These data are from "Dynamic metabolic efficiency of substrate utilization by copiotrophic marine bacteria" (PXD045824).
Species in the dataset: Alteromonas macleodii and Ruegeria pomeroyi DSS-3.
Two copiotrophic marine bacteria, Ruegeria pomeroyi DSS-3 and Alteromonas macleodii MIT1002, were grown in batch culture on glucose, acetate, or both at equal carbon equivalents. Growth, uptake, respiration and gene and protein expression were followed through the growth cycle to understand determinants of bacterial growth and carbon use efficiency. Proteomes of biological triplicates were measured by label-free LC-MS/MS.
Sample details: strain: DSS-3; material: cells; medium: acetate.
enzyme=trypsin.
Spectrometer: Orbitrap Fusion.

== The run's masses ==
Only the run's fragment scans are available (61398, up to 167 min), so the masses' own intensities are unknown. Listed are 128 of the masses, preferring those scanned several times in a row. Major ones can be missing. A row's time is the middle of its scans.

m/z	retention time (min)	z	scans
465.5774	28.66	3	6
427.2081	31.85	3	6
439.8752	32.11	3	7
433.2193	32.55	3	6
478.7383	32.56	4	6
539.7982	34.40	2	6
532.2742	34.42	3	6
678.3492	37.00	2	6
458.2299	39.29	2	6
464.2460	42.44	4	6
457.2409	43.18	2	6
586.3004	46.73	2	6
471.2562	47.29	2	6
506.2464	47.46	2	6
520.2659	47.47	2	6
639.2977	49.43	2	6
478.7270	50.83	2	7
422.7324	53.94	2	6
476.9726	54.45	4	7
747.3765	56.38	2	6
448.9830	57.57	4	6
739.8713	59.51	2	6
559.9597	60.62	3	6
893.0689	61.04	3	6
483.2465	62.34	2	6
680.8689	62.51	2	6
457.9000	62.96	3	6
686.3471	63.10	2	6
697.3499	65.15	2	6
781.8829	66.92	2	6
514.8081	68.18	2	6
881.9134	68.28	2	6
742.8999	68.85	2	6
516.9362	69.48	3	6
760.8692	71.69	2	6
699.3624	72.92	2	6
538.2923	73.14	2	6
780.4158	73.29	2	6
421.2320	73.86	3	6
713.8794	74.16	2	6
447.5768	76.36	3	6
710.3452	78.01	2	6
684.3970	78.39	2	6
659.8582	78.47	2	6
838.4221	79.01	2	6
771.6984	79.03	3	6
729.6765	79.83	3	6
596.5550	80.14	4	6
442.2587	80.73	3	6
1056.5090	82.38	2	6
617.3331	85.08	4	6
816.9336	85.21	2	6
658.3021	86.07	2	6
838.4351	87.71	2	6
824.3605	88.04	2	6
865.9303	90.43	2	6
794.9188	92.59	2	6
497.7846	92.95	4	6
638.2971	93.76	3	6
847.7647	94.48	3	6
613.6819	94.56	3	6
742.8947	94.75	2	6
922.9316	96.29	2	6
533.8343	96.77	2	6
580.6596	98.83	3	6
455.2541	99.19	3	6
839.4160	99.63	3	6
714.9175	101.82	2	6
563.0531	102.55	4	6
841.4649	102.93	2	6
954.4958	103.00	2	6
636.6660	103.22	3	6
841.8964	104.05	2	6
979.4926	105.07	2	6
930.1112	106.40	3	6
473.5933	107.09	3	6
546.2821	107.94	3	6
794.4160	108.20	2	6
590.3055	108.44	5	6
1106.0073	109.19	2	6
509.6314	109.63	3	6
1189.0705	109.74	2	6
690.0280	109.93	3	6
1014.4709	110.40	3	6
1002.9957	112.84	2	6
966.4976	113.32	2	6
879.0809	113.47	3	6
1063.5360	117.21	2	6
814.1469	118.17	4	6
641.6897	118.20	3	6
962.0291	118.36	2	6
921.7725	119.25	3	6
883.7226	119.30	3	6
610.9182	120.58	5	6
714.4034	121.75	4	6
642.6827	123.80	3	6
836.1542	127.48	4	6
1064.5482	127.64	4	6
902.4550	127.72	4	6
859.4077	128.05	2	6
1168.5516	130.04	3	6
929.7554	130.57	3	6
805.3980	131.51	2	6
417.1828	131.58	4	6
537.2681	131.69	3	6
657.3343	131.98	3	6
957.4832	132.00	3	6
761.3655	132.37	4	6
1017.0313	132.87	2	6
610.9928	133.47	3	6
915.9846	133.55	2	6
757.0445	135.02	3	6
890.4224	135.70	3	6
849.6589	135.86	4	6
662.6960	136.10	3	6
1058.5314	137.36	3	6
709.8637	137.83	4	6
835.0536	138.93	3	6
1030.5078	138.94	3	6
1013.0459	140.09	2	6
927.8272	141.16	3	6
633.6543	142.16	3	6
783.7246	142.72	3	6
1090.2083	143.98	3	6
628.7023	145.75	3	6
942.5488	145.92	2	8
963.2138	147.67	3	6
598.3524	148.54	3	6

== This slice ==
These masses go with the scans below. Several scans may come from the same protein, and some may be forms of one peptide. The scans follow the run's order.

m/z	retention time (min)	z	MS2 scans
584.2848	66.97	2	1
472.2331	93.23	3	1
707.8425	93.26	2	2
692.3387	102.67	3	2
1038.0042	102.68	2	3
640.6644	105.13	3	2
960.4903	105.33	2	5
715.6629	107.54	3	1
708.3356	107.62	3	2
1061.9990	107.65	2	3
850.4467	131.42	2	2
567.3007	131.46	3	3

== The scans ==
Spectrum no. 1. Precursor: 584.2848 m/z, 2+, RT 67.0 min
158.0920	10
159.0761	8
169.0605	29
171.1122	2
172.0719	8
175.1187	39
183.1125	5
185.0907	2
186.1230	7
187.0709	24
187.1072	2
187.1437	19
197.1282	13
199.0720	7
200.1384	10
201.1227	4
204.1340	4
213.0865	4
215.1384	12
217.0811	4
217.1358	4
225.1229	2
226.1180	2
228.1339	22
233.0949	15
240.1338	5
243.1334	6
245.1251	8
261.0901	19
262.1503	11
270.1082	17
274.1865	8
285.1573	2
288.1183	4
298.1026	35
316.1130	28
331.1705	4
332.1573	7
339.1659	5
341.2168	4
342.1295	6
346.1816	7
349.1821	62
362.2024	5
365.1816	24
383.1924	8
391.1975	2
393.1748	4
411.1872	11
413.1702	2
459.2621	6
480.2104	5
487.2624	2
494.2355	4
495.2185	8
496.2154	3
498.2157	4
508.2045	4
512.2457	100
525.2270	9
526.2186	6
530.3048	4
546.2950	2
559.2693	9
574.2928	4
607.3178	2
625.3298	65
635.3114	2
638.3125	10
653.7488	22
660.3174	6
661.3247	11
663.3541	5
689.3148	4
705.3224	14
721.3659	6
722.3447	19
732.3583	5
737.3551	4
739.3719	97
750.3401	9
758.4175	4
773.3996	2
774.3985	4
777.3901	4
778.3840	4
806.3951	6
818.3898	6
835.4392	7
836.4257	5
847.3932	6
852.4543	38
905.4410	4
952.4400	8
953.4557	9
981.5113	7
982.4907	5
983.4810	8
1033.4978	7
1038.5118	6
Sequence: EGELNLYSSR
Match probability: 99%
Source protein: Ferric iron ABC transporter, periplasmic ferric iron-binding protein (SPO3287, Q5LNC5)
Fragment ions:
y(1)-NH3+ 158.0920
a(2)+ 159.0761
b(2)-H2O+ 169.0605
y(1)+ 175.1187
b(2)+ 187.0709
internal LN-CO 200.1384
internal EL-CO 215.1384
internal EL-H2O 225.1229
internal LN 228.1339
internal EL 243.1334
y(2)-NH3+ 245.1251
y(2)+ 262.1503
a(3)+ 288.1183
b(3)-H2O+ 298.1026
b(3)+ 316.1130
y(3)-H2O+ 331.1705
y(3)-NH3+ 332.1573
internal LNL 341.2168
y(3)+ 349.1821
internal NLY 391.1975
b(4)-H2O+ 411.1872
y(4)-H2O+ 494.2355
y(4)-NH3+ 495.2185
y(4)+ 512.2457
b(5)-H2O+ 525.2270
b(5)-NH3+ 526.2186
y(5)-H2O+ 607.3178
y(5)+ 625.3298
b(6)-H2O+ 638.3125
y(6)-H2O+ 721.3659
y(6)-NH3+ 722.3447
y(6)+ 739.3719
y(7)+ 852.4543
y(9)+ 1038.5118

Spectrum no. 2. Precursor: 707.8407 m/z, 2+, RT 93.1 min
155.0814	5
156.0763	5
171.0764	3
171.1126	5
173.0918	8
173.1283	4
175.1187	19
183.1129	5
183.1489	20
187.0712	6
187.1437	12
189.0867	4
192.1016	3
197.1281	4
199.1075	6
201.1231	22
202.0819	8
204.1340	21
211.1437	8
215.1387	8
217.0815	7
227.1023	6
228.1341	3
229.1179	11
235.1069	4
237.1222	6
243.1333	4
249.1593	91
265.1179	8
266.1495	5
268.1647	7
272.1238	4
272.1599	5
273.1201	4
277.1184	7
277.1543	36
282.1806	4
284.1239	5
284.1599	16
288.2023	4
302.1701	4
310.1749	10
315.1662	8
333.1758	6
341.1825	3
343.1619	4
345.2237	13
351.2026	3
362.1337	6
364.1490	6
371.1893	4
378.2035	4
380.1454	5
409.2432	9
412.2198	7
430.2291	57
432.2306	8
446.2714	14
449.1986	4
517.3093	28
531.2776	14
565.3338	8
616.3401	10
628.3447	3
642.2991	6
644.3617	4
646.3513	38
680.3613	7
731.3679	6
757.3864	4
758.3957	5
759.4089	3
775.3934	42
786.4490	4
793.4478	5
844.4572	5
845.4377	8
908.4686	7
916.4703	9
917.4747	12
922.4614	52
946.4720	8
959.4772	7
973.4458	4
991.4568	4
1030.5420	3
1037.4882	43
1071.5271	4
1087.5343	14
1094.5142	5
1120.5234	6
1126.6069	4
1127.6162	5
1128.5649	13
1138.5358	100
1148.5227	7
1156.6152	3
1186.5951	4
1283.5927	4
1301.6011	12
Sequence: LYTDFEEATGIR
Match probability: 90%
Source protein: Ferric iron ABC transporter, periplasmic ferric iron-binding protein (SPO3287, Q5LNC5)
Fragment ions:
internal AT-H2O 155.0814
internal GI 171.1126
internal AT 173.0918
y(1)+ 175.1187
internal TD-CO 189.0867
internal TD 217.0815
internal YT-CO 237.1222
a(2)+ 249.1593
internal YT 265.1179
internal TGI 272.1599
internal FE 277.1184
b(2)+ 277.1543
y(2)+ 288.2023
y(6)-NH3++ 315.1662
y(3)+ 345.2237
internal YTD-H2O 362.1337
internal TDF 364.1490
b(3)+ 378.2035
internal YTD 380.1454
y(4)+ 446.2714
y(5)+ 517.3093
y(6)-H2O+ 628.3447
y(11)-H2O++ 642.2991
y(6)+ 646.3513
y(7)-H2O+ 757.3864
y(7)+ 775.3934
y(8)+ 922.4614
y(9)+ 1037.4882
y(10)-H2O+ 1120.5234
y(10)+ 1138.5358
y(11)-H2O+ 1283.5927
y(11)+ 1301.6011

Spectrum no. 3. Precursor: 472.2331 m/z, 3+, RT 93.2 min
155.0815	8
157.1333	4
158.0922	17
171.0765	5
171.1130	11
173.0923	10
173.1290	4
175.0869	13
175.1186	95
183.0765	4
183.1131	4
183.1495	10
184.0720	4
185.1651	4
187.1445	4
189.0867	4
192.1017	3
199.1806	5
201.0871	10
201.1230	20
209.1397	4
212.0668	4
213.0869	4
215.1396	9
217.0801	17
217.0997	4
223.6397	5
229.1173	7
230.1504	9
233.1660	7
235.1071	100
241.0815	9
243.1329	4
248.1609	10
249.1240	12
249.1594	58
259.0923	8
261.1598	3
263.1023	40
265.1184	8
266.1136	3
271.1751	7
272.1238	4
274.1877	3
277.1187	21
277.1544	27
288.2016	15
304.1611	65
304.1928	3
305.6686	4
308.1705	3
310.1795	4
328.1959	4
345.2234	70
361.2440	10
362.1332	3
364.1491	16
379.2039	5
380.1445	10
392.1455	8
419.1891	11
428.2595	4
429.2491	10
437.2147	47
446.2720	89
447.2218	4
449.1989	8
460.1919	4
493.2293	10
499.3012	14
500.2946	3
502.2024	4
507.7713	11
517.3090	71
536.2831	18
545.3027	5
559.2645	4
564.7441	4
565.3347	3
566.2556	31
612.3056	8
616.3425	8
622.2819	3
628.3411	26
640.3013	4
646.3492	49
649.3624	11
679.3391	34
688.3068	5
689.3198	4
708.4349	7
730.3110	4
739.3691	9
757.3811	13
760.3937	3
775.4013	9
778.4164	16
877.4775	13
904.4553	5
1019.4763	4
The same neutral mass as scan 2, in a different charge state and at about the same time. Shared peaks include that scan's b(2)+, y(1)+, y(2)+, y(3)+, y(4)+, y(5)+, y(6)+ and y(7)+.
Sequence: LYTDFEEATGIR
Match probability: 99%
Source protein: Ferric iron ABC transporter, periplasmic ferric iron-binding protein (SPO3287, Q5LNC5)
Fragment ions:
internal AT-H2O 155.0815
y(1)-NH3+ 158.0922
internal GI 171.1130
internal AT 173.0923
y(1)+ 175.1186
internal EA-H2O 183.0765
internal TD-CO 189.0867
internal EA 201.0871
internal TD 217.0801
y(4)++ 223.6397
internal DF-CO 235.1071
internal EE-H2O 241.0815
internal FE-CO 249.1240
a(2)+ 249.1594
internal EE 259.0923
internal DF 263.1023
internal YT 265.1184
y(2)-NH3+ 271.1751
internal FE 277.1187
b(2)+ 277.1544
y(2)+ 288.2016
y(3)-NH3+ 328.1959
y(3)+ 345.2234
internal YTD-H2O 362.1332
internal TDF 364.1491
internal YTD 380.1445
internal DFE 392.1455
y(4)-H2O+ 428.2595
y(4)-NH3+ 429.2491
y(4)+ 446.2720
b(4)+ 493.2293
y(5)-H2O+ 499.3012
y(5)+ 517.3090
a(5)+ 612.3056
b(5)-H2O+ 622.2819
y(6)-H2O+ 628.3411
b(5)+ 640.3013
y(6)+ 646.3492
y(7)-H2O+ 757.3811
y(7)+ 775.4013
y(8)-H2O+ 904.4553
y(9)-H2O+ 1019.4763
Looks chimeric with: NNGLHVELVFDR [z=3] - y(3)+ 437.2147, y(4)+ 536.2831, y(5)+ 649.3624, y(7)+ 877.4775

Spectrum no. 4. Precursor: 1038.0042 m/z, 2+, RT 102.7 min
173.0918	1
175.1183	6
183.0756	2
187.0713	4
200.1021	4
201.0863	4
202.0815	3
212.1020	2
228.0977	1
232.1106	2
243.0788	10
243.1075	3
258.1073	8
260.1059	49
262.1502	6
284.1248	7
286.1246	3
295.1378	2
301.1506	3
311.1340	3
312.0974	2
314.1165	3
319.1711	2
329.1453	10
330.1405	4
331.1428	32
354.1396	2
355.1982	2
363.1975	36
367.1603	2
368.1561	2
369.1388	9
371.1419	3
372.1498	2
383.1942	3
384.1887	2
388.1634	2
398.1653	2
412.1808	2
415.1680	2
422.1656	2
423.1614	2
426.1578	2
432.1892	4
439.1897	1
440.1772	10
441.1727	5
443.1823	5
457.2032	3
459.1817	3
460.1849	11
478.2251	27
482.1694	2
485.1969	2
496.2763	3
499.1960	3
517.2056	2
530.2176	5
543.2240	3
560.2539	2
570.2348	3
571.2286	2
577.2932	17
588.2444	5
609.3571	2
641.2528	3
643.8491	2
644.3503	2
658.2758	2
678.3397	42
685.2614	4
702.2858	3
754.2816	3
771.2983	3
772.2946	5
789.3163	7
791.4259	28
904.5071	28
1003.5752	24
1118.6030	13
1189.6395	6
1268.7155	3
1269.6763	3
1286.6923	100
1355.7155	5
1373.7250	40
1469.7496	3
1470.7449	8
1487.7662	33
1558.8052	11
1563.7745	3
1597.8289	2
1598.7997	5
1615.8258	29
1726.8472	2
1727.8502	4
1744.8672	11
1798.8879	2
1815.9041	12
Sequence: MQAEGANSPADVLLTVDTSR
Match probability: 99%
Source protein: Ferric iron ABC transporter, periplasmic ferric iron-binding protein (SPO3287, Q5LNC5)
Fragment ions:
internal AE-CO 173.0918
y(1)+ 175.1183
internal AE-H2O 183.0756
internal EG 187.0713
internal QA 200.1021
internal AE 201.0863
internal NS 202.0815
a(2)+ 232.1106
b(2)-NH3+ 243.0788
internal GAN 243.1075
internal AEG 258.1073
b(2)+ 260.1059
y(2)+ 262.1502
internal PAD 284.1248
internal QAE-H2O 311.1340
b(3)-NH3+ 314.1165
internal QAE 329.1453
internal GANS 330.1405
b(3)+ 331.1428
y(3)+ 363.1975
internal EGAN 372.1498
internal PADV 383.1942
a(4)+ 432.1892
b(4)+ 460.1849
y(4)+ 478.2251
internal PADVL 496.2763
b(5)-H2O+ 499.1960
b(5)+ 517.2056
b(6)-H2O+ 570.2348
y(5)+ 577.2932
b(6)+ 588.2444
internal PADVLL 609.3571
y(12)++ 643.8491
y(12)++ iso1 644.3503
y(6)+ 678.3397
b(7)-NH3+ 685.2614
b(7)+ 702.2858
b(8)-NH3+ 772.2946
b(8)+ 789.3163
y(7)+ 791.4259
y(8)+ 904.5071
y(9)+ 1003.5752
y(10)+ 1118.6030
y(11)+ 1189.6395
y(12)-NH3+ 1269.6763
y(12)+ 1286.6923
y(13)-H2O+ 1355.7155
y(13)+ 1373.7250
y(14)-H2O+ 1469.7496
y(14)-NH3+ 1470.7449
y(14)+ 1487.7662
y(15)+ 1558.8052
y(16)-NH3+ 1598.7997
y(16)+ 1615.8258
y(17)-H2O+ 1726.8472
y(17)-NH3+ 1727.8502
y(17)+ 1744.8672
y(18)-NH3+ 1798.8879
y(18)+ 1815.9041

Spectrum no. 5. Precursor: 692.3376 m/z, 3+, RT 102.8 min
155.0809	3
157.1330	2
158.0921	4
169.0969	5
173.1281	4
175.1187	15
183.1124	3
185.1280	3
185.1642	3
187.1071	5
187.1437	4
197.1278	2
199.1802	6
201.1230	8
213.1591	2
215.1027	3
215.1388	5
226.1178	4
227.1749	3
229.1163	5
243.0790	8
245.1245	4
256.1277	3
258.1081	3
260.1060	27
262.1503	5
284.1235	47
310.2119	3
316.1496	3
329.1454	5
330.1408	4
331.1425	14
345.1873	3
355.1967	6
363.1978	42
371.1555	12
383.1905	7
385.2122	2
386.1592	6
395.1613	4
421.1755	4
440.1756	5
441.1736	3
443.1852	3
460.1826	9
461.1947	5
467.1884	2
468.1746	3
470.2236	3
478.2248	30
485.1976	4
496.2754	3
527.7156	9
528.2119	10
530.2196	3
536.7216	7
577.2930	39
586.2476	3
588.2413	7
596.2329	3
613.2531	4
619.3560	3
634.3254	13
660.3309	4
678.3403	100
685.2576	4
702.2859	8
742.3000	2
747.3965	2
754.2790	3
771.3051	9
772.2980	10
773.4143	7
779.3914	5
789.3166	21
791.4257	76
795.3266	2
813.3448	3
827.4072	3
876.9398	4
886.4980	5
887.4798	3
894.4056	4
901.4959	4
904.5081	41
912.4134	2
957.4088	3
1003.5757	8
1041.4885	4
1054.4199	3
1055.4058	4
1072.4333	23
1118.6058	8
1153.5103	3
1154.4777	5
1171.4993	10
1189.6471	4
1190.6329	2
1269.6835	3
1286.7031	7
The same neutral mass as scan 4, at another charge and at about the same time. Recurring here: that scan's y(5)+, y(6)+, y(7)+, y(8)+, y(9)+, y(10)+, y(11)+ and y(12)+.
Sequence: MQAEGANSPADVLLTVDTSR
Match probability: 99%
Source protein: Ferric iron ABC transporter, periplasmic ferric iron-binding protein (SPO3287, Q5LNC5)
Fragment ions:
y(1)-NH3+ 158.0921
internal PA 169.0969
internal TV-CO 173.1281
y(1)+ 175.1187
internal TV-H2O 183.1124
internal VL-CO 185.1642
internal DV-CO 187.1071
internal LT-CO 187.1437
internal LT-H2O 197.1278
internal LL-CO 199.1802
internal TV 201.1230
internal VL 213.1591
internal DV 215.1027
internal LT 215.1388
internal LL 227.1749
b(2)-NH3+ 243.0790
y(2)-NH3+ 245.1245
internal SPA 256.1277
internal AEG 258.1081
b(2)+ 260.1060
y(2)+ 262.1503
internal PAD 284.1235
internal TVD 316.1496
internal QAE 329.1454
internal GANS 330.1408
b(3)+ 331.1425
y(3)-H2O+ 345.1873
y(3)+ 363.1978
internal SPAD 371.1555
internal PADV 383.1905
b(4)+ 460.1826
y(4)-NH3+ 461.1947
y(4)+ 478.2248
internal PADVL 496.2754
y(5)+ 577.2930
b(6)+ 588.2413
y(6)-H2O+ 660.3309
y(6)+ 678.3403
b(7)-NH3+ 685.2576
b(7)+ 702.2859
b(8)-H2O+ 771.3051
b(8)-NH3+ 772.2980
y(7)-H2O+ 773.4143
b(8)+ 789.3166
y(7)+ 791.4257
y(8)-H2O+ 886.4980
y(8)-NH3+ 887.4798
y(8)+ 904.5081
b(10)+ 957.4088
y(9)+ 1003.5757
b(11)-H2O+ 1054.4199
b(11)-NH3+ 1055.4058
b(11)+ 1072.4333
y(10)+ 1118.6058
b(12)-NH3+ 1154.4777
b(12)+ 1171.4993
y(11)+ 1189.6471
y(12)+ 1286.7031

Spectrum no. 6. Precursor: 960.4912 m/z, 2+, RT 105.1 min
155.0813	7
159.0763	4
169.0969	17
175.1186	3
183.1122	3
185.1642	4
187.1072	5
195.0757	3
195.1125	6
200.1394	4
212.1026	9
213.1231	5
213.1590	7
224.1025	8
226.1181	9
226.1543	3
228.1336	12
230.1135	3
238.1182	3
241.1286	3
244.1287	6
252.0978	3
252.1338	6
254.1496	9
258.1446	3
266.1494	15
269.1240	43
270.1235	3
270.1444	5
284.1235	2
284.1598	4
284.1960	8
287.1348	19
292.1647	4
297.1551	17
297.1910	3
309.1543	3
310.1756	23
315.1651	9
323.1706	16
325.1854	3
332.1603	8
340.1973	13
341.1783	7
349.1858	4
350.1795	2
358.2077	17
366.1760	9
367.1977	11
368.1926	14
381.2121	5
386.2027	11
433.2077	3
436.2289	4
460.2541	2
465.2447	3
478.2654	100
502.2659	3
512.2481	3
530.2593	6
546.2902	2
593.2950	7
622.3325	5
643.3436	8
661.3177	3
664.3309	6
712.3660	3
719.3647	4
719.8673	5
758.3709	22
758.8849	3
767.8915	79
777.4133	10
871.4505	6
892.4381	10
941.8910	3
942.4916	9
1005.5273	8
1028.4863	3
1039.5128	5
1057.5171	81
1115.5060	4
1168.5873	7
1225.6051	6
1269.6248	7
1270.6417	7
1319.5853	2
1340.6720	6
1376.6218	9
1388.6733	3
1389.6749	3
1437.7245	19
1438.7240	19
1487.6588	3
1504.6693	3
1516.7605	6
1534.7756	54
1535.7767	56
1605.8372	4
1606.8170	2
Sequence: AGVSAPPATYLDLADPAYK
Match probability: 99%
Source protein: Ferric iron ABC transporter, periplasmic ferric iron-binding protein (SPO3287, Q5LNC5)
Fragment ions:
internal SA 159.0763
internal AP 169.0969
internal VS 187.1072
internal PP 195.1125
a(3)+ 200.1394
internal GVS-H2O 226.1181
b(3)+ 228.1336
internal GVS 244.1287
internal PAT-H2O 252.1338
internal VSA 258.1446
internal APP 266.1494
internal PAT 270.1444
internal ADP 284.1235
y(2)-H2O+ 292.1647
b(4)-H2O+ 297.1551
y(2)+ 310.1756
b(4)+ 315.1651
internal PAY 332.1603
a(5)+ 358.2077
internal PPAT 367.1977
b(5)-H2O+ 368.1926
y(3)+ 381.2121
b(5)+ 386.2027
internal PATY 433.2077
y(4)-H2O+ 460.2541
b(6)-H2O+ 465.2447
y(4)+ 478.2654
internal PPATY 530.2593
internal PATYL 546.2902
y(5)+ 593.2950
internal PPATYL 643.3436
internal PATYLD 661.3177
y(6)+ 664.3309
y(13)++ 719.3647
y(13)++ iso1 719.8673
y(14)-H2O++ 758.8849
y(14)++ 767.8915
y(7)+ 777.4133
y(8)+ 892.4381
y(9)+ 1005.5273
y(10)+ 1168.5873
y(11)+ 1269.6248
y(12)+ 1340.6720
y(13)+ 1437.7245
y(13)+ iso1 1438.7240
y(14)-H2O+ 1516.7605
y(14)+ 1534.7756
y(14)+ iso1 1535.7767

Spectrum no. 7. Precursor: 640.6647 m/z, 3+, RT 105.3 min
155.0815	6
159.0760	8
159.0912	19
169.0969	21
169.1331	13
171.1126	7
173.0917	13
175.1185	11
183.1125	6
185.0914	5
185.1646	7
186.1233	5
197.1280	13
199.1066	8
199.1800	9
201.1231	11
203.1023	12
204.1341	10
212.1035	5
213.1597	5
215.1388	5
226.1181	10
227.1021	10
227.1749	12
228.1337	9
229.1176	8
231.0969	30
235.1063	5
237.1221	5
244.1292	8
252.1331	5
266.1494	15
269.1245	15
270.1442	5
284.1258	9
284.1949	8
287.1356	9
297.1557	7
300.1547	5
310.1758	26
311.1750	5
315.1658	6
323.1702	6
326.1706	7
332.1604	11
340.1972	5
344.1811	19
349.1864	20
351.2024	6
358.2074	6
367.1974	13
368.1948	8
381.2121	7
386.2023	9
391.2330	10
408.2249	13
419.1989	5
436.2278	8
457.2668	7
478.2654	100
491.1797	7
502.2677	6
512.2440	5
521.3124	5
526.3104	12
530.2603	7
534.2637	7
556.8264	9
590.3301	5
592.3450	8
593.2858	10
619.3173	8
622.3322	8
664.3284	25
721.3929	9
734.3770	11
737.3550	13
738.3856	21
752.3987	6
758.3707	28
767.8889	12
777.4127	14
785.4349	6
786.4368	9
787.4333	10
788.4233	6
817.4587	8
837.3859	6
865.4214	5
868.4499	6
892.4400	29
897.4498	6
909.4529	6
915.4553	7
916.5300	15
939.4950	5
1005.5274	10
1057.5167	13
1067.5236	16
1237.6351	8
The same neutral mass as scan 6, in a different charge state and at about the same time. The peaks in common include that scan's y(3)+, y(4)+, y(5)+, y(6)+, y(7)+, y(8)+, y(9)+ and y(14)++.
Sequence: AGVSAPPATYLDLADPAYK
Match probability: 99%
Source protein: Ferric iron ABC transporter, periplasmic ferric iron-binding protein (SPO3287, Q5LNC5)
Fragment ions:
internal GVS-H2O 226.1181
b(3)+ 228.1337
internal GVS 244.1292
internal PAT-H2O 252.1331
internal APP 266.1494
internal PAT 270.1442
internal ADP 284.1258
internal DLA 300.1547
y(2)+ 310.1758
b(4)+ 315.1658
internal PAY 332.1604
a(5)+ 358.2074
internal PPAT 367.1974
b(5)-H2O+ 368.1948
y(3)+ 381.2121
b(5)+ 386.2023
y(4)+ 478.2654
internal PPATY 530.2603
y(5)+ 593.2858
y(6)+ 664.3284
b(9)-H2O+ 734.3770
b(9)+ 752.3987
y(14)++ 767.8889
y(7)+ 777.4127
y(8)+ 892.4400
b(10)-H2O+ 897.4498
b(10)+ 915.4553
y(9)+ 1005.5274

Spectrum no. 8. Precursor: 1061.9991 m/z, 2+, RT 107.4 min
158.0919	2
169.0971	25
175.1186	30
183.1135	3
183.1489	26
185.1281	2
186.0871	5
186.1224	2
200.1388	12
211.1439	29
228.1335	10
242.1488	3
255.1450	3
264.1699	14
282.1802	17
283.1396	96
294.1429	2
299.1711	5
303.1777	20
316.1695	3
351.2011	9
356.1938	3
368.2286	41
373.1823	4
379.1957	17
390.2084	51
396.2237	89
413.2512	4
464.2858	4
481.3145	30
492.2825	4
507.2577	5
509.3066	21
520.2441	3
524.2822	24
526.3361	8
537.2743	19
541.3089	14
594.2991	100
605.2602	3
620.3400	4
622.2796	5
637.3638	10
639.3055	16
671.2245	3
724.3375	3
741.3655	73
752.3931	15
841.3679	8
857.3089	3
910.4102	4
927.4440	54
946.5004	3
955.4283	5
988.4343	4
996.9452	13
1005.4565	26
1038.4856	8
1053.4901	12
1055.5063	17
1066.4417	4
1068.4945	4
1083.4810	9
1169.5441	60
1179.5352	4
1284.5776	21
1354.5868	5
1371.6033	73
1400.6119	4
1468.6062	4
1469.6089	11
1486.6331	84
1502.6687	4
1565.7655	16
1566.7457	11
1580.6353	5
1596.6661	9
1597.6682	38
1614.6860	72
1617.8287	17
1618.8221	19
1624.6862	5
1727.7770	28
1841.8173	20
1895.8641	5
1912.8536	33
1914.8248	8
Sequence: IPANLQDSDNQWFGFSQR
Match probability: 99%
Source protein: Ferric iron ABC transporter, periplasmic ferric iron-binding protein (SPO3287, Q5LNC5)
Fragment ions:
y(1)-NH3+ 158.0919
internal PA 169.0971
y(1)+ 175.1186
a(2)+ 183.1489
internal AN 186.0871
internal NL-CO 200.1388
b(2)+ 211.1439
internal NL 228.1335
internal LQ 242.1488
b(3)-H2O+ 264.1699
b(3)+ 282.1802
internal PAN 283.1396
internal ANL 299.1711
y(2)+ 303.1777
internal NLQ 356.1938
a(4)+ 368.2286
y(3)-NH3+ 373.1823
b(4)-NH3+ 379.1957
y(3)+ 390.2084
b(4)+ 396.2237
a(5)+ 481.3145
b(5)-NH3+ 492.2825
b(5)+ 509.3066
internal PANLQ 524.2822
y(4)+ 537.2743
y(5)+ 594.2991
b(6)-NH3+ 620.3400
b(6)+ 637.3638
internal PANLQD 639.3055
y(6)-NH3+ 724.3375
y(6)+ 741.3655
b(7)+ 752.3931
y(7)-NH3+ 910.4102
y(7)+ 927.4440
y(17)-NH3++ 996.9452
y(17)++ 1005.4565
y(8)-NH3+ 1038.4856
parent-NH3++ 1053.4901
y(8)+ 1055.5063
b(10)+ 1068.4945
y(9)+ 1169.5441
b(11)-NH3+ 1179.5352
y(10)+ 1284.5776
y(11)-NH3+ 1354.5868
y(11)+ 1371.6033
y(12)-NH3+ 1469.6089
y(12)+ 1486.6331
y(13)-H2O+ 1596.6661
y(13)-NH3+ 1597.6682
y(13)+ 1614.6860
y(14)+ 1727.7770
y(15)+ 1841.8173
y(16)+ 1912.8536

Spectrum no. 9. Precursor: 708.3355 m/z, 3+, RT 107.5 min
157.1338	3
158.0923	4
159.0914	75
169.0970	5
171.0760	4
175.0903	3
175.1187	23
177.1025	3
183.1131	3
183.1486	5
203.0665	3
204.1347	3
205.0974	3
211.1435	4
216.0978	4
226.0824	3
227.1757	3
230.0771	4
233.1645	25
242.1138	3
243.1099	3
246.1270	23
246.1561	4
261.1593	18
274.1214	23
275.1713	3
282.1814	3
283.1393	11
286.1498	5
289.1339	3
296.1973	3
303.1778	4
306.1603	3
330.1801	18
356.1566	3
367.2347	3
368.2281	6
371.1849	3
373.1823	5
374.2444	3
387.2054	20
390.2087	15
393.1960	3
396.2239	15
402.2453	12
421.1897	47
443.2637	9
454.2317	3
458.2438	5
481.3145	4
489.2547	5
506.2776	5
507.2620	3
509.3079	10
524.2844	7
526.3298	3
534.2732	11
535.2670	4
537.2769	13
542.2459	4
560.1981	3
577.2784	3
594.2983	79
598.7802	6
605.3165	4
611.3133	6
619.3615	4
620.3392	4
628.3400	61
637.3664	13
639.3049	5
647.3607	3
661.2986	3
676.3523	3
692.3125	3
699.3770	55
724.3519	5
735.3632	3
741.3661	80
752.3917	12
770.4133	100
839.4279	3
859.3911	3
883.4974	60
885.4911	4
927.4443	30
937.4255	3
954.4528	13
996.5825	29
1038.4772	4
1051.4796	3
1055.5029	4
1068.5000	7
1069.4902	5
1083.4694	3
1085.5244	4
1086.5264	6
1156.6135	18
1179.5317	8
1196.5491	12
Same neutral mass as scan 8, at another charge and at about the same time. Recurring here: that scan's y(1)+, y(2)+, y(3)+, y(4)+, y(5)+, y(6)+, y(7)+ and y(8)+.
Sequence: IPANLQDSDNQWFGFSQR
Match probability: 99%
Source protein: Ferric iron ABC transporter, periplasmic ferric iron-binding protein (SPO3287, Q5LNC5)
Fragment ions:
y(1)-NH3+ 158.0923
immonium W 159.0914
y(1)+ 175.1187
a(2)+ 183.1486
b(2)+ 211.1435
b(3)+ 282.1814
internal PAN 283.1393
y(2)-NH3+ 286.1498
y(2)+ 303.1778
a(4)+ 368.2281
y(6)++ 371.1849
y(3)-NH3+ 373.1823
y(3)+ 390.2087
b(4)+ 396.2239
a(5)+ 481.3145
b(5)+ 509.3079
internal PANLQ 524.2844
y(4)+ 537.2769
y(5)+ 594.2983
b(6)-H2O+ 619.3615
b(6)-NH3+ 620.3392
b(6)+ 637.3664
internal PANLQD 639.3049
b(7)-NH3+ 735.3632
y(6)+ 741.3661
b(7)+ 752.3917
b(8)+ 839.4279
y(7)+ 927.4443
b(9)-NH3+ 937.4255
b(9)+ 954.4528
y(8)-NH3+ 1038.4772
y(8)+ 1055.5029
b(10)+ 1068.5000
b(11)-NH3+ 1179.5317
b(11)+ 1196.5491
Looks chimeric with: FLC[Carbamidomethyl]LLAAPEGVAR [z=2] - y(2)+ 246.1561, b(2)+ 261.1593, y(4)+ 402.2453, b(3)+ 421.1897, b(4)+ 534.2732, y(6)+ 628.3400, b(5)+ 647.3607, y(7)+ 699.3770, y(8)+ 770.4133, y(9)+ 883.4974, y(10)+ 996.5825, y(11)+ 1156.6135

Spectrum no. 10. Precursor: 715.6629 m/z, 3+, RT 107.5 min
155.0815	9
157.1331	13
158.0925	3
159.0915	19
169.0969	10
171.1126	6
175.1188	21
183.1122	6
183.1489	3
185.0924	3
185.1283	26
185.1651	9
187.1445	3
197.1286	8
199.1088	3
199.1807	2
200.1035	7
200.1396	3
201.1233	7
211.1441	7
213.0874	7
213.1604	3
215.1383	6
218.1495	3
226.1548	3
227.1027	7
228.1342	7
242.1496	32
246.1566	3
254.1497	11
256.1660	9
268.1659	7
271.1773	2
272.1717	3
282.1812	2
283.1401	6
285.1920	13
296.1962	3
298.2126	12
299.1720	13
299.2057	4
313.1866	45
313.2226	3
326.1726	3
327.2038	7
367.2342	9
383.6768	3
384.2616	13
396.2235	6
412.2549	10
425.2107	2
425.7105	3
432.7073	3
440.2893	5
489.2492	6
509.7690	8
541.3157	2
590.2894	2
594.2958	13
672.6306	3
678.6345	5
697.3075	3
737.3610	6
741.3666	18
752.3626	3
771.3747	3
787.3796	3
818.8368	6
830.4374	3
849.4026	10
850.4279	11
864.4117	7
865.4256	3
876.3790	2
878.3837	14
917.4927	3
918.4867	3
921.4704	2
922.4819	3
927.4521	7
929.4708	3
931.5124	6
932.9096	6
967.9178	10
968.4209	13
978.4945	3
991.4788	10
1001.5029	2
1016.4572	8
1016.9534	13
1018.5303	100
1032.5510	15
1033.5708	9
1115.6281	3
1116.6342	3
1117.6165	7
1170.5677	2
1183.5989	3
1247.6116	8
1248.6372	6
Against scan 9, the neutral mass is about 21.98 Da heavier. Recurring here: that scan's b(2)+, b(3)+, b(4)+, y(1)+, y(5)+, y(6)+ and y(7)+.
Sequence: IPANLQDSDNQWFGFSQR, carrying a sodium ion in place of a proton (+21.982 Da) at an undetermined site
Match probability: 90%
Source protein: Ferric iron ABC transporter, periplasmic ferric iron-binding protein (SPO3287, Q5LNC5)
Fragment ions:
y(1)-NH3+ 158.0925
immonium W 159.0915
y(1)+ 175.1188
a(2)+ 183.1489
b(2)+ 211.1441
b(3)+ 282.1812
b(4)+ 396.2235
y(5)+ 594.2958
y(11)++ 697.3075
y(6)+ 741.3666
y(13)++ 818.8368
y(7)+ 927.4521
y(16)++ 967.9178
y(16)++ iso1 968.4209
y(17)++ 1016.4572
y(17)++ iso1 1016.9534

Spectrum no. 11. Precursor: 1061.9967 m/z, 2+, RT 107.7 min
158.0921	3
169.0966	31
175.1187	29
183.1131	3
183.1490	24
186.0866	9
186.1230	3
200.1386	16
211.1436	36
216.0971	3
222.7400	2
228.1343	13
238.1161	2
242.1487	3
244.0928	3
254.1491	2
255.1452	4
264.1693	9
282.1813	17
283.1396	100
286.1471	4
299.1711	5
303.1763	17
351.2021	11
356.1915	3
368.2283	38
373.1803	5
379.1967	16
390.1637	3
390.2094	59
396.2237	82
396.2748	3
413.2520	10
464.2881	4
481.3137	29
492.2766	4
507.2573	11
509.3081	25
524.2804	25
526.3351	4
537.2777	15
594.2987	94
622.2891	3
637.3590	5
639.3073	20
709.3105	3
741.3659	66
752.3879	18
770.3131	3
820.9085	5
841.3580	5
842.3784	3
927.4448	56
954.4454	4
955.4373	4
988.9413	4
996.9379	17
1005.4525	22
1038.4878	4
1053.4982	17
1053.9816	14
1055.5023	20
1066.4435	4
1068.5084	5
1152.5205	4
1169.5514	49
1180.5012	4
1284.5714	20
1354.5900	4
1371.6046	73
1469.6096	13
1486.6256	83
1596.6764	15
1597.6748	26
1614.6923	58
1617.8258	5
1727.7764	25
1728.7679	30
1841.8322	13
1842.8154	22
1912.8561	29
The same precursor as scan 8 and at about the same time. The peaks in common include scan 8's y(10)+, y(11)+, y(12)+, y(13)+, y(14)+, y(15)+, y(16)+ and y(17)++.
Sequence: IPANLQDSDNQWFGFSQR
Match probability: 99%
Source protein: Ferric iron ABC transporter, periplasmic ferric iron-binding protein (SPO3287, Q5LNC5)
Fragment ions:
y(1)-NH3+ 158.0921
internal PA 169.0966
y(1)+ 175.1187
a(2)+ 183.1490
internal AN 186.0866
internal NL-CO 200.1386
b(2)+ 211.1436
internal SQ 216.0971
internal NL 228.1343
internal LQ 242.1487
internal QD 244.0928
b(3)-H2O+ 264.1693
b(3)+ 282.1813
internal PAN 283.1396
y(2)-NH3+ 286.1471
internal ANL 299.1711
y(2)+ 303.1763
internal NLQ 356.1915
a(4)+ 368.2283
y(3)-NH3+ 373.1803
b(4)-NH3+ 379.1967
y(3)+ 390.2094
b(4)+ 396.2237
a(5)+ 481.3137
b(5)-NH3+ 492.2766
b(5)+ 509.3081
internal PANLQ 524.2804
y(4)+ 537.2777
y(5)+ 594.2987
internal PANLQD 639.3073
y(6)+ 741.3659
b(7)+ 752.3879
y(7)+ 927.4448
b(9)+ 954.4454
y(17)-NH3++ 996.9379
y(17)++ 1005.4525
y(8)+ 1055.5023
y(9)-NH3+ 1152.5205
y(9)+ 1169.5514
y(10)+ 1284.5714
y(11)-NH3+ 1354.5900
y(11)+ 1371.6046
y(12)-NH3+ 1469.6096
y(12)+ 1486.6256
y(13)-H2O+ 1596.6764
y(13)-NH3+ 1597.6748
y(13)+ 1614.6923
y(14)+ 1727.7764
y(14)+ iso1 1728.7679
y(15)+ 1841.8322
y(16)+ 1912.8561

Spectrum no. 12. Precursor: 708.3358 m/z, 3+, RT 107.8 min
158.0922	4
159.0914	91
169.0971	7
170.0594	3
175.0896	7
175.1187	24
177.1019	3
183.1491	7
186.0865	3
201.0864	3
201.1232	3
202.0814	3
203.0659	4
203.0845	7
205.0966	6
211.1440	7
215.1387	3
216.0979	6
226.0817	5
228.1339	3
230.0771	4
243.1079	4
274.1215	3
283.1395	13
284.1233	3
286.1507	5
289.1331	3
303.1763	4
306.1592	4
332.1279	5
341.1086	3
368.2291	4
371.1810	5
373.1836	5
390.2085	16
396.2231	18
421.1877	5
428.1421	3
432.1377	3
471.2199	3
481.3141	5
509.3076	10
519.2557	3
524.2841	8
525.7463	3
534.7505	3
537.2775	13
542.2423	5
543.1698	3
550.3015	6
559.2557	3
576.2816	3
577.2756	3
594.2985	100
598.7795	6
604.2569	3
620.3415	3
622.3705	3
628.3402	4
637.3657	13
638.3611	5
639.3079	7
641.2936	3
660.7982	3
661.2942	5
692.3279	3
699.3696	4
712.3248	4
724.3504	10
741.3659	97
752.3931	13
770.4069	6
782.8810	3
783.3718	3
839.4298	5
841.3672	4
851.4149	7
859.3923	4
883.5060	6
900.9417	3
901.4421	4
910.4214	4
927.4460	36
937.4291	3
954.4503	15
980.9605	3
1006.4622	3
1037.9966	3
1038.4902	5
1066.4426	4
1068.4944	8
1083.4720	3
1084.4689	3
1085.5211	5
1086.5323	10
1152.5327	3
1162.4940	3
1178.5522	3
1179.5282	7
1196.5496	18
Same precursor as scan 9 and at about the same time. The peaks in common include that scan's b(11)+, y(1)+, y(2)+, y(3)+, y(4)+, y(5)+, y(6)+ and y(7)+.
Sequence: IPANLQDSDNQWFGFSQR
Match probability: 99%
Source protein: Ferric iron ABC transporter, periplasmic ferric iron-binding protein (SPO3287, Q5LNC5)
Fragment ions:
y(1)-NH3+ 158.0922
immonium W 159.0914
internal PA 169.0971
y(1)+ 175.1187
internal FG-CO 177.1019
a(2)+ 183.1491
internal AN 186.0865
internal DN-CO 202.0814
internal DS 203.0659
internal FG 205.0966
b(2)+ 211.1440
internal SQ 216.0979
internal NL 228.1339
internal DN 230.0771
internal NQ 243.1079
internal PAN 283.1395
y(2)-NH3+ 286.1507
y(2)+ 303.1763
a(4)+ 368.2291
y(3)-NH3+ 373.1836
y(3)+ 390.2085
b(4)+ 396.2231
internal DSDN 432.1377
internal NLQD 471.2199
a(5)+ 481.3141
b(5)+ 509.3076
y(8)-H2O++ 519.2557
internal PANLQ 524.2841
y(4)+ 537.2775
y(5)-NH3+ 577.2756
y(5)+ 594.2985
b(6)-NH3+ 620.3415
b(6)+ 637.3657
internal PANLQD 639.3079
y(6)+ 741.3659
b(7)+ 752.3931
b(8)+ 839.4298
y(7)-NH3+ 910.4214
y(7)+ 927.4460
b(9)-NH3+ 937.4291
b(9)+ 954.4503
b(10)+ 1068.4944
b(11)-H2O+ 1178.5522
b(11)-NH3+ 1179.5282
b(11)+ 1196.5496

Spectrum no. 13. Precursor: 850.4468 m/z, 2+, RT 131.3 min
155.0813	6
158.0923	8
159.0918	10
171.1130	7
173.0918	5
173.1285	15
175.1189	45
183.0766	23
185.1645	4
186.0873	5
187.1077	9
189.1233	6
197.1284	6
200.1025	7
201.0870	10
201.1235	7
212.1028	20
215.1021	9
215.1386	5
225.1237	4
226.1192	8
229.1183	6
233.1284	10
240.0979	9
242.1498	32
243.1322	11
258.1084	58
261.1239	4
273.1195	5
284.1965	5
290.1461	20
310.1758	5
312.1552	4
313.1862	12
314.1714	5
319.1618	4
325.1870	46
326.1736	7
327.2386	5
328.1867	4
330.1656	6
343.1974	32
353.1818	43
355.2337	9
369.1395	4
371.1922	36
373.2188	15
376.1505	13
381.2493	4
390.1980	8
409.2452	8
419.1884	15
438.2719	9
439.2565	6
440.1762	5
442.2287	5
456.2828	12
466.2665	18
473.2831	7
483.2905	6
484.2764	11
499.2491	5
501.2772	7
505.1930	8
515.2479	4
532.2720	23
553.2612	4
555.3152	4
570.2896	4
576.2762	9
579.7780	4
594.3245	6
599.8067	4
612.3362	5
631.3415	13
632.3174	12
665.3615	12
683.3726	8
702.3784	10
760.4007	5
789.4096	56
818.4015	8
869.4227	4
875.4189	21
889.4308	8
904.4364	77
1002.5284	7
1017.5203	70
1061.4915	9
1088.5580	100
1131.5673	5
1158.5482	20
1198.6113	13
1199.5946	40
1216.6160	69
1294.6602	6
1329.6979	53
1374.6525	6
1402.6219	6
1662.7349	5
Sequence: EAGLLQAIDSAVLEDR
Match probability: 99%
Source protein: Ferric iron ABC transporter, periplasmic ferric iron-binding protein (SPO3287, Q5LNC5)
Fragment ions:
y(1)-NH3+ 158.0923
internal GL 171.1130
a(2)+ 173.0918
y(1)+ 175.1189
b(2)-H2O+ 183.0766
internal QA 200.1025
b(2)+ 201.0870
internal ID-CO 201.1235
internal LE-CO 215.1386
internal LE-H2O 225.1237
internal ID 229.1183
b(3)-H2O+ 240.0979
internal LQ 242.1498
internal LE 243.1322
b(3)+ 258.1084
y(2)-NH3+ 273.1195
internal GLL 284.1965
y(2)+ 290.1461
internal LQA 313.1862
a(4)+ 343.1974
b(4)-H2O+ 353.1818
internal LLQ 355.2337
b(4)+ 371.1922
y(3)+ 419.1884
a(5)+ 456.2828
b(5)-H2O+ 466.2665
b(5)+ 484.2764
y(4)-NH3+ 515.2479
y(4)+ 532.2720
b(6)-H2O+ 594.3245
y(11)-H2O++ 599.8067
b(6)+ 612.3362
y(5)+ 631.3415
b(7)+ 683.3726
y(6)+ 702.3784
y(7)+ 789.4096
y(8)+ 904.4364
y(9)+ 1017.5203
y(10)+ 1088.5580
y(11)-H2O+ 1198.6113
y(11)-NH3+ 1199.5946
y(11)+ 1216.6160
y(12)+ 1329.6979

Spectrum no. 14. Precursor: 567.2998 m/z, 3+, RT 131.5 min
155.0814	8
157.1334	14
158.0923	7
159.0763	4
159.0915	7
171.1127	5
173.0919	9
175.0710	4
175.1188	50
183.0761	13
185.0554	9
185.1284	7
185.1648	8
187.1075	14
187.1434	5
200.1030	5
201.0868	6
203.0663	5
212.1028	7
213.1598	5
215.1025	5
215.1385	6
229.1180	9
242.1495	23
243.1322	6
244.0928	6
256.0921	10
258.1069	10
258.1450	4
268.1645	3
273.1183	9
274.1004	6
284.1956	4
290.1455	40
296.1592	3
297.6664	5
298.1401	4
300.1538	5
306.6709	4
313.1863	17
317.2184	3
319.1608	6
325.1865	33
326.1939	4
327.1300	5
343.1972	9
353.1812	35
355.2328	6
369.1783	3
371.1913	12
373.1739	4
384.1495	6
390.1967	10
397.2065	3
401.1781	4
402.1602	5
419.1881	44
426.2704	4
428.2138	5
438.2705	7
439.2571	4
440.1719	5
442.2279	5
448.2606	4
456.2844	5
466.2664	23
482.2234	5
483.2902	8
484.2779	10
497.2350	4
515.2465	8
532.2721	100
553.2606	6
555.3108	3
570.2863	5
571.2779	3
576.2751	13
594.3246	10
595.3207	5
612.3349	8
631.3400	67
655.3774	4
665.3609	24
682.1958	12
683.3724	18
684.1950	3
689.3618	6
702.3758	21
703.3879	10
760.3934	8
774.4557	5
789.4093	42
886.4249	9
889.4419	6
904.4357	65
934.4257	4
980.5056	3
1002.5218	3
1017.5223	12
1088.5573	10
The same neutral mass as scan 13, in a different charge state and at about the same time. Shared peaks include scan 13's y(3)+, y(4)+, y(5)+, y(6)+, y(7)+, y(8)+, y(9)+ and y(10)+.
Sequence: EAGLLQAIDSAVLEDR
Match probability: 99%
Source protein: Ferric iron ABC transporter, periplasmic ferric iron-binding protein (SPO3287, Q5LNC5)
Fragment ions:
internal AI-CO 157.1334
y(1)-NH3+ 158.0923
internal SA 159.0763
internal GL 171.1127
a(2)+ 173.0919
internal DS-CO 175.0710
y(1)+ 175.1188
b(2)-H2O+ 183.0761
internal DS-H2O 185.0554
internal AI 185.1284
internal VL-CO 185.1648
internal QA 200.1030
b(2)+ 201.0868
internal DS 203.0663
internal VL 213.1598
internal LE-CO 215.1385
internal ID 229.1180
internal LQ 242.1495
internal LE 243.1322
b(3)+ 258.1069
internal SAV 258.1450
y(2)-NH3+ 273.1183
internal GLL 284.1956
y(2)+ 290.1455
internal AID 300.1538
internal LQA 313.1863
a(4)+ 343.1972
b(4)-H2O+ 353.1812
internal LLQ 355.2328
b(4)+ 371.1913
internal DSAV 373.1739
y(3)-H2O+ 401.1781
y(3)-NH3+ 402.1602
y(3)+ 419.1881
internal LLQA 426.2704
internal QAID 428.2138
a(5)+ 456.2844
b(5)-H2O+ 466.2664
b(5)+ 484.2779
y(4)-NH3+ 515.2465
y(4)+ 532.2721
b(6)-H2O+ 594.3246
b(6)+ 612.3349
y(5)+ 631.3400
a(7)+ 655.3774
b(7)+ 683.3724
y(6)+ 702.3758
y(7)+ 789.4093
y(8)-H2O+ 886.4249
y(8)+ 904.4357
b(10)-H2O+ 980.5056
y(9)+ 1017.5223
y(10)+ 1088.5573

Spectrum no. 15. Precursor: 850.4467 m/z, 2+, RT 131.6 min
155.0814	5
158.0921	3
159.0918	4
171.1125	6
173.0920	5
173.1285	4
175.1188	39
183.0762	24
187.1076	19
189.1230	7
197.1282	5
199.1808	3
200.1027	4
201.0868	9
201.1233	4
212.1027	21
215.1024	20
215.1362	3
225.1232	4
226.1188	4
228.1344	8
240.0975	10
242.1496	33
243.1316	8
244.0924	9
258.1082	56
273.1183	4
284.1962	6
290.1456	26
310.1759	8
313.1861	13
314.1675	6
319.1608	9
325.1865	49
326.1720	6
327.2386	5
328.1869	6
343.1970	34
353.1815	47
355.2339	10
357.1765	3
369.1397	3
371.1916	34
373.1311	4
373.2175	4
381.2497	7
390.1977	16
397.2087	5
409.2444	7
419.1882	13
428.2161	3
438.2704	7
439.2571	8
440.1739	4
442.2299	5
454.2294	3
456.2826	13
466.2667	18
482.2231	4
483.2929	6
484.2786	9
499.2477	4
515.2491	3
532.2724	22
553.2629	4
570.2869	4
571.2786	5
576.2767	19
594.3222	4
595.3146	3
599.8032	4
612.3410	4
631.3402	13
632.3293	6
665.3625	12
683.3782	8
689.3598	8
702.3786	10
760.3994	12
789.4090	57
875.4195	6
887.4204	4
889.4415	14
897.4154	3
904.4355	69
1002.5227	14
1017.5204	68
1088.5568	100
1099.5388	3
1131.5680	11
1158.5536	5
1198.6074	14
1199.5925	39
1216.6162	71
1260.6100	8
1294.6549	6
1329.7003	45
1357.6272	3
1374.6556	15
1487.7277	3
The same precursor as scan 13 and at about the same time. Recurring here: that scan's y(5)+, y(6)+, y(7)+, y(8)+, y(9)+, y(10)+, y(11)+ and y(12)+.
Sequence: EAGLLQAIDSAVLEDR
Match probability: 99%
Source protein: Ferric iron ABC transporter, periplasmic ferric iron-binding protein (SPO3287, Q5LNC5)
Fragment ions:
y(1)-NH3+ 158.0921
internal GL 171.1125
a(2)+ 173.0920
y(1)+ 175.1188
b(2)-H2O+ 183.0762
internal QA 200.1027
b(2)+ 201.0868
internal LE-H2O 225.1232
b(3)-H2O+ 240.0975
internal LQ 242.1496
internal LE 243.1316
b(3)+ 258.1082
y(2)-NH3+ 273.1183
internal GLL 284.1962
y(2)+ 290.1456
internal LQA 313.1861
a(4)+ 343.1970
b(4)-H2O+ 353.1815
internal LLQ 355.2339
b(4)+ 371.1916
y(3)+ 419.1882
internal QAID 428.2161
a(5)+ 456.2826
b(5)-H2O+ 466.2667
b(5)+ 484.2786
y(4)-NH3+ 515.2491
y(4)+ 532.2724
b(6)-H2O+ 594.3222
y(11)-H2O++ 599.8032
b(6)+ 612.3410
y(5)+ 631.3402
b(7)+ 683.3782
y(6)+ 702.3786
y(7)+ 789.4090
y(8)+ 904.4355
y(9)+ 1017.5204
y(10)+ 1088.5568
y(11)-H2O+ 1198.6074
y(11)-NH3+ 1199.5925
y(11)+ 1216.6162
y(12)+ 1329.7003

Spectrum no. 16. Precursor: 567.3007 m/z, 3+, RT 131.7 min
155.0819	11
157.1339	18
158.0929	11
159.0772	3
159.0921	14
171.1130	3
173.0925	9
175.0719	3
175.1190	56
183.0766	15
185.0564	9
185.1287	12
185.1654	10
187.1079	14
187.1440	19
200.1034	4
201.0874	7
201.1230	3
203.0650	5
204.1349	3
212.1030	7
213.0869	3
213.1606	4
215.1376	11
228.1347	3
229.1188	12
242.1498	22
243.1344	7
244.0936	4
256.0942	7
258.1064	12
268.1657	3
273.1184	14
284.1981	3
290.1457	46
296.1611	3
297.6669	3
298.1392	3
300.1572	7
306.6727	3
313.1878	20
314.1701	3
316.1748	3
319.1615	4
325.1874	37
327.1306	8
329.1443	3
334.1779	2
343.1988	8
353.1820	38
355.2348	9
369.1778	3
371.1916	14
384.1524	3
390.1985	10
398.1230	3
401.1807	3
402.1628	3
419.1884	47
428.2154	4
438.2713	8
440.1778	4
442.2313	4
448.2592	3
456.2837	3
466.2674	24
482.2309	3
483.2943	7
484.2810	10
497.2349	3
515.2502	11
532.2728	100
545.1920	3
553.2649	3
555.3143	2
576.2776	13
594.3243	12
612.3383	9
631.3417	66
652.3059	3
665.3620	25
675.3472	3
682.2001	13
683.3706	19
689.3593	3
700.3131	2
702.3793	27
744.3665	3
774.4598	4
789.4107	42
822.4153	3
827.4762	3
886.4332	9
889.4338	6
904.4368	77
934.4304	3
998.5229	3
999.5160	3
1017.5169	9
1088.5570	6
Same neutral mass as scan 13, in a different charge state and at about the same time. Recurring here: that scan's y(3)+, y(4)+, y(5)+, y(6)+, y(7)+, y(8)+, y(9)+ and y(10)+.
Sequence: EAGLLQAIDSAVLEDR
Match probability: 99%
Source protein: Ferric iron ABC transporter, periplasmic ferric iron-binding protein (SPO3287, Q5LNC5)
Fragment ions:
internal AI-CO 157.1339
y(1)-NH3+ 158.0929
internal SA 159.0772
internal GL 171.1130
a(2)+ 173.0925
internal DS-CO 175.0719
y(1)+ 175.1190
b(2)-H2O+ 183.0766
internal DS-H2O 185.0564
internal AI 185.1287
internal VL-CO 185.1654
internal QA 200.1034
b(2)+ 201.0874
internal ID-CO 201.1230
internal DS 203.0650
internal VL 213.1606
internal LE-CO 215.1376
internal ID 229.1188
internal LQ 242.1498
internal LE 243.1344
b(3)+ 258.1064
y(2)-NH3+ 273.1184
internal GLL 284.1981
y(2)+ 290.1457
internal AID 300.1572
internal LQA 313.1878
y(5)++ 316.1748
a(4)+ 343.1988
b(4)-H2O+ 353.1820
internal LLQ 355.2348
b(4)+ 371.1916
y(3)-H2O+ 401.1807
y(3)-NH3+ 402.1628
y(3)+ 419.1884
internal QAID 428.2154
a(5)+ 456.2837
b(5)-H2O+ 466.2674
b(5)+ 484.2810
y(4)-NH3+ 515.2502
y(4)+ 532.2728
b(6)-H2O+ 594.3243
b(6)+ 612.3383
y(5)+ 631.3417
b(7)+ 683.3706
y(6)+ 702.3793
y(7)+ 789.4107
y(8)-H2O+ 886.4332
y(8)+ 904.4368
b(10)+ 998.5229
y(9)-H2O+ 999.5160
y(9)+ 1017.5169
y(10)+ 1088.5570

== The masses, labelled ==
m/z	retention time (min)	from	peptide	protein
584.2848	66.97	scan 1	EGELNLYSSR	Ferric iron ABC transporter, periplasmic ferric iron-binding protein (Q5LNC5)
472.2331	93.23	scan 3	LYTDFEEATGIR	Ferric iron ABC transporter, periplasmic ferric iron-binding protein (Q5LNC5)
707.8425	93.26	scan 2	LYTDFEEATGIR	Ferric iron ABC transporter, periplasmic ferric iron-binding protein (Q5LNC5)
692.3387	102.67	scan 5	MQAEGANSPADVLLTVDTSR	Ferric iron ABC transporter, periplasmic ferric iron-binding protein (Q5LNC5)
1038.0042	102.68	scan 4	MQAEGANSPADVLLTVDTSR	Ferric iron ABC transporter, periplasmic ferric iron-binding protein (Q5LNC5)
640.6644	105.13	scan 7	AGVSAPPATYLDLADPAYK	Ferric iron ABC transporter, periplasmic ferric iron-binding protein (Q5LNC5)
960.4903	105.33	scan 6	AGVSAPPATYLDLADPAYK	Ferric iron ABC transporter, periplasmic ferric iron-binding protein (Q5LNC5)
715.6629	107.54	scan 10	IPANLQDSDNQWFGFSQR with a sodium ion in place of a proton (+21.982 Da) (unlocalised)	Ferric iron ABC transporter, periplasmic ferric iron-binding protein (Q5LNC5)
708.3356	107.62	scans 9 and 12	IPANLQDSDNQWFGFSQR	Ferric iron ABC transporter, periplasmic ferric iron-binding protein (Q5LNC5)
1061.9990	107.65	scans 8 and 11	IPANLQDSDNQWFGFSQR	Ferric iron ABC transporter, periplasmic ferric iron-binding protein (Q5LNC5)
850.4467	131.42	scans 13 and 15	EAGLLQAIDSAVLEDR	Ferric iron ABC transporter, periplasmic ferric iron-binding protein (Q5LNC5)
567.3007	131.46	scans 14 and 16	EAGLLQAIDSAVLEDR	Ferric iron ABC transporter, periplasmic ferric iron-binding protein (Q5LNC5)

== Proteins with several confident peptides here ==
- Scans 1, 2, 3, 4, 5, 6, 7, 8, 9, 10, 11, 12, 13, 14, 15 and 16: 6 peptides of Ferric iron ABC transporter, periplasmic ferric iron-binding protein (SPO3287, Q5LNC5). These scans cover residues 34-43, 51-62, 77-96, 102-135 and 144-162 of its 349 residues.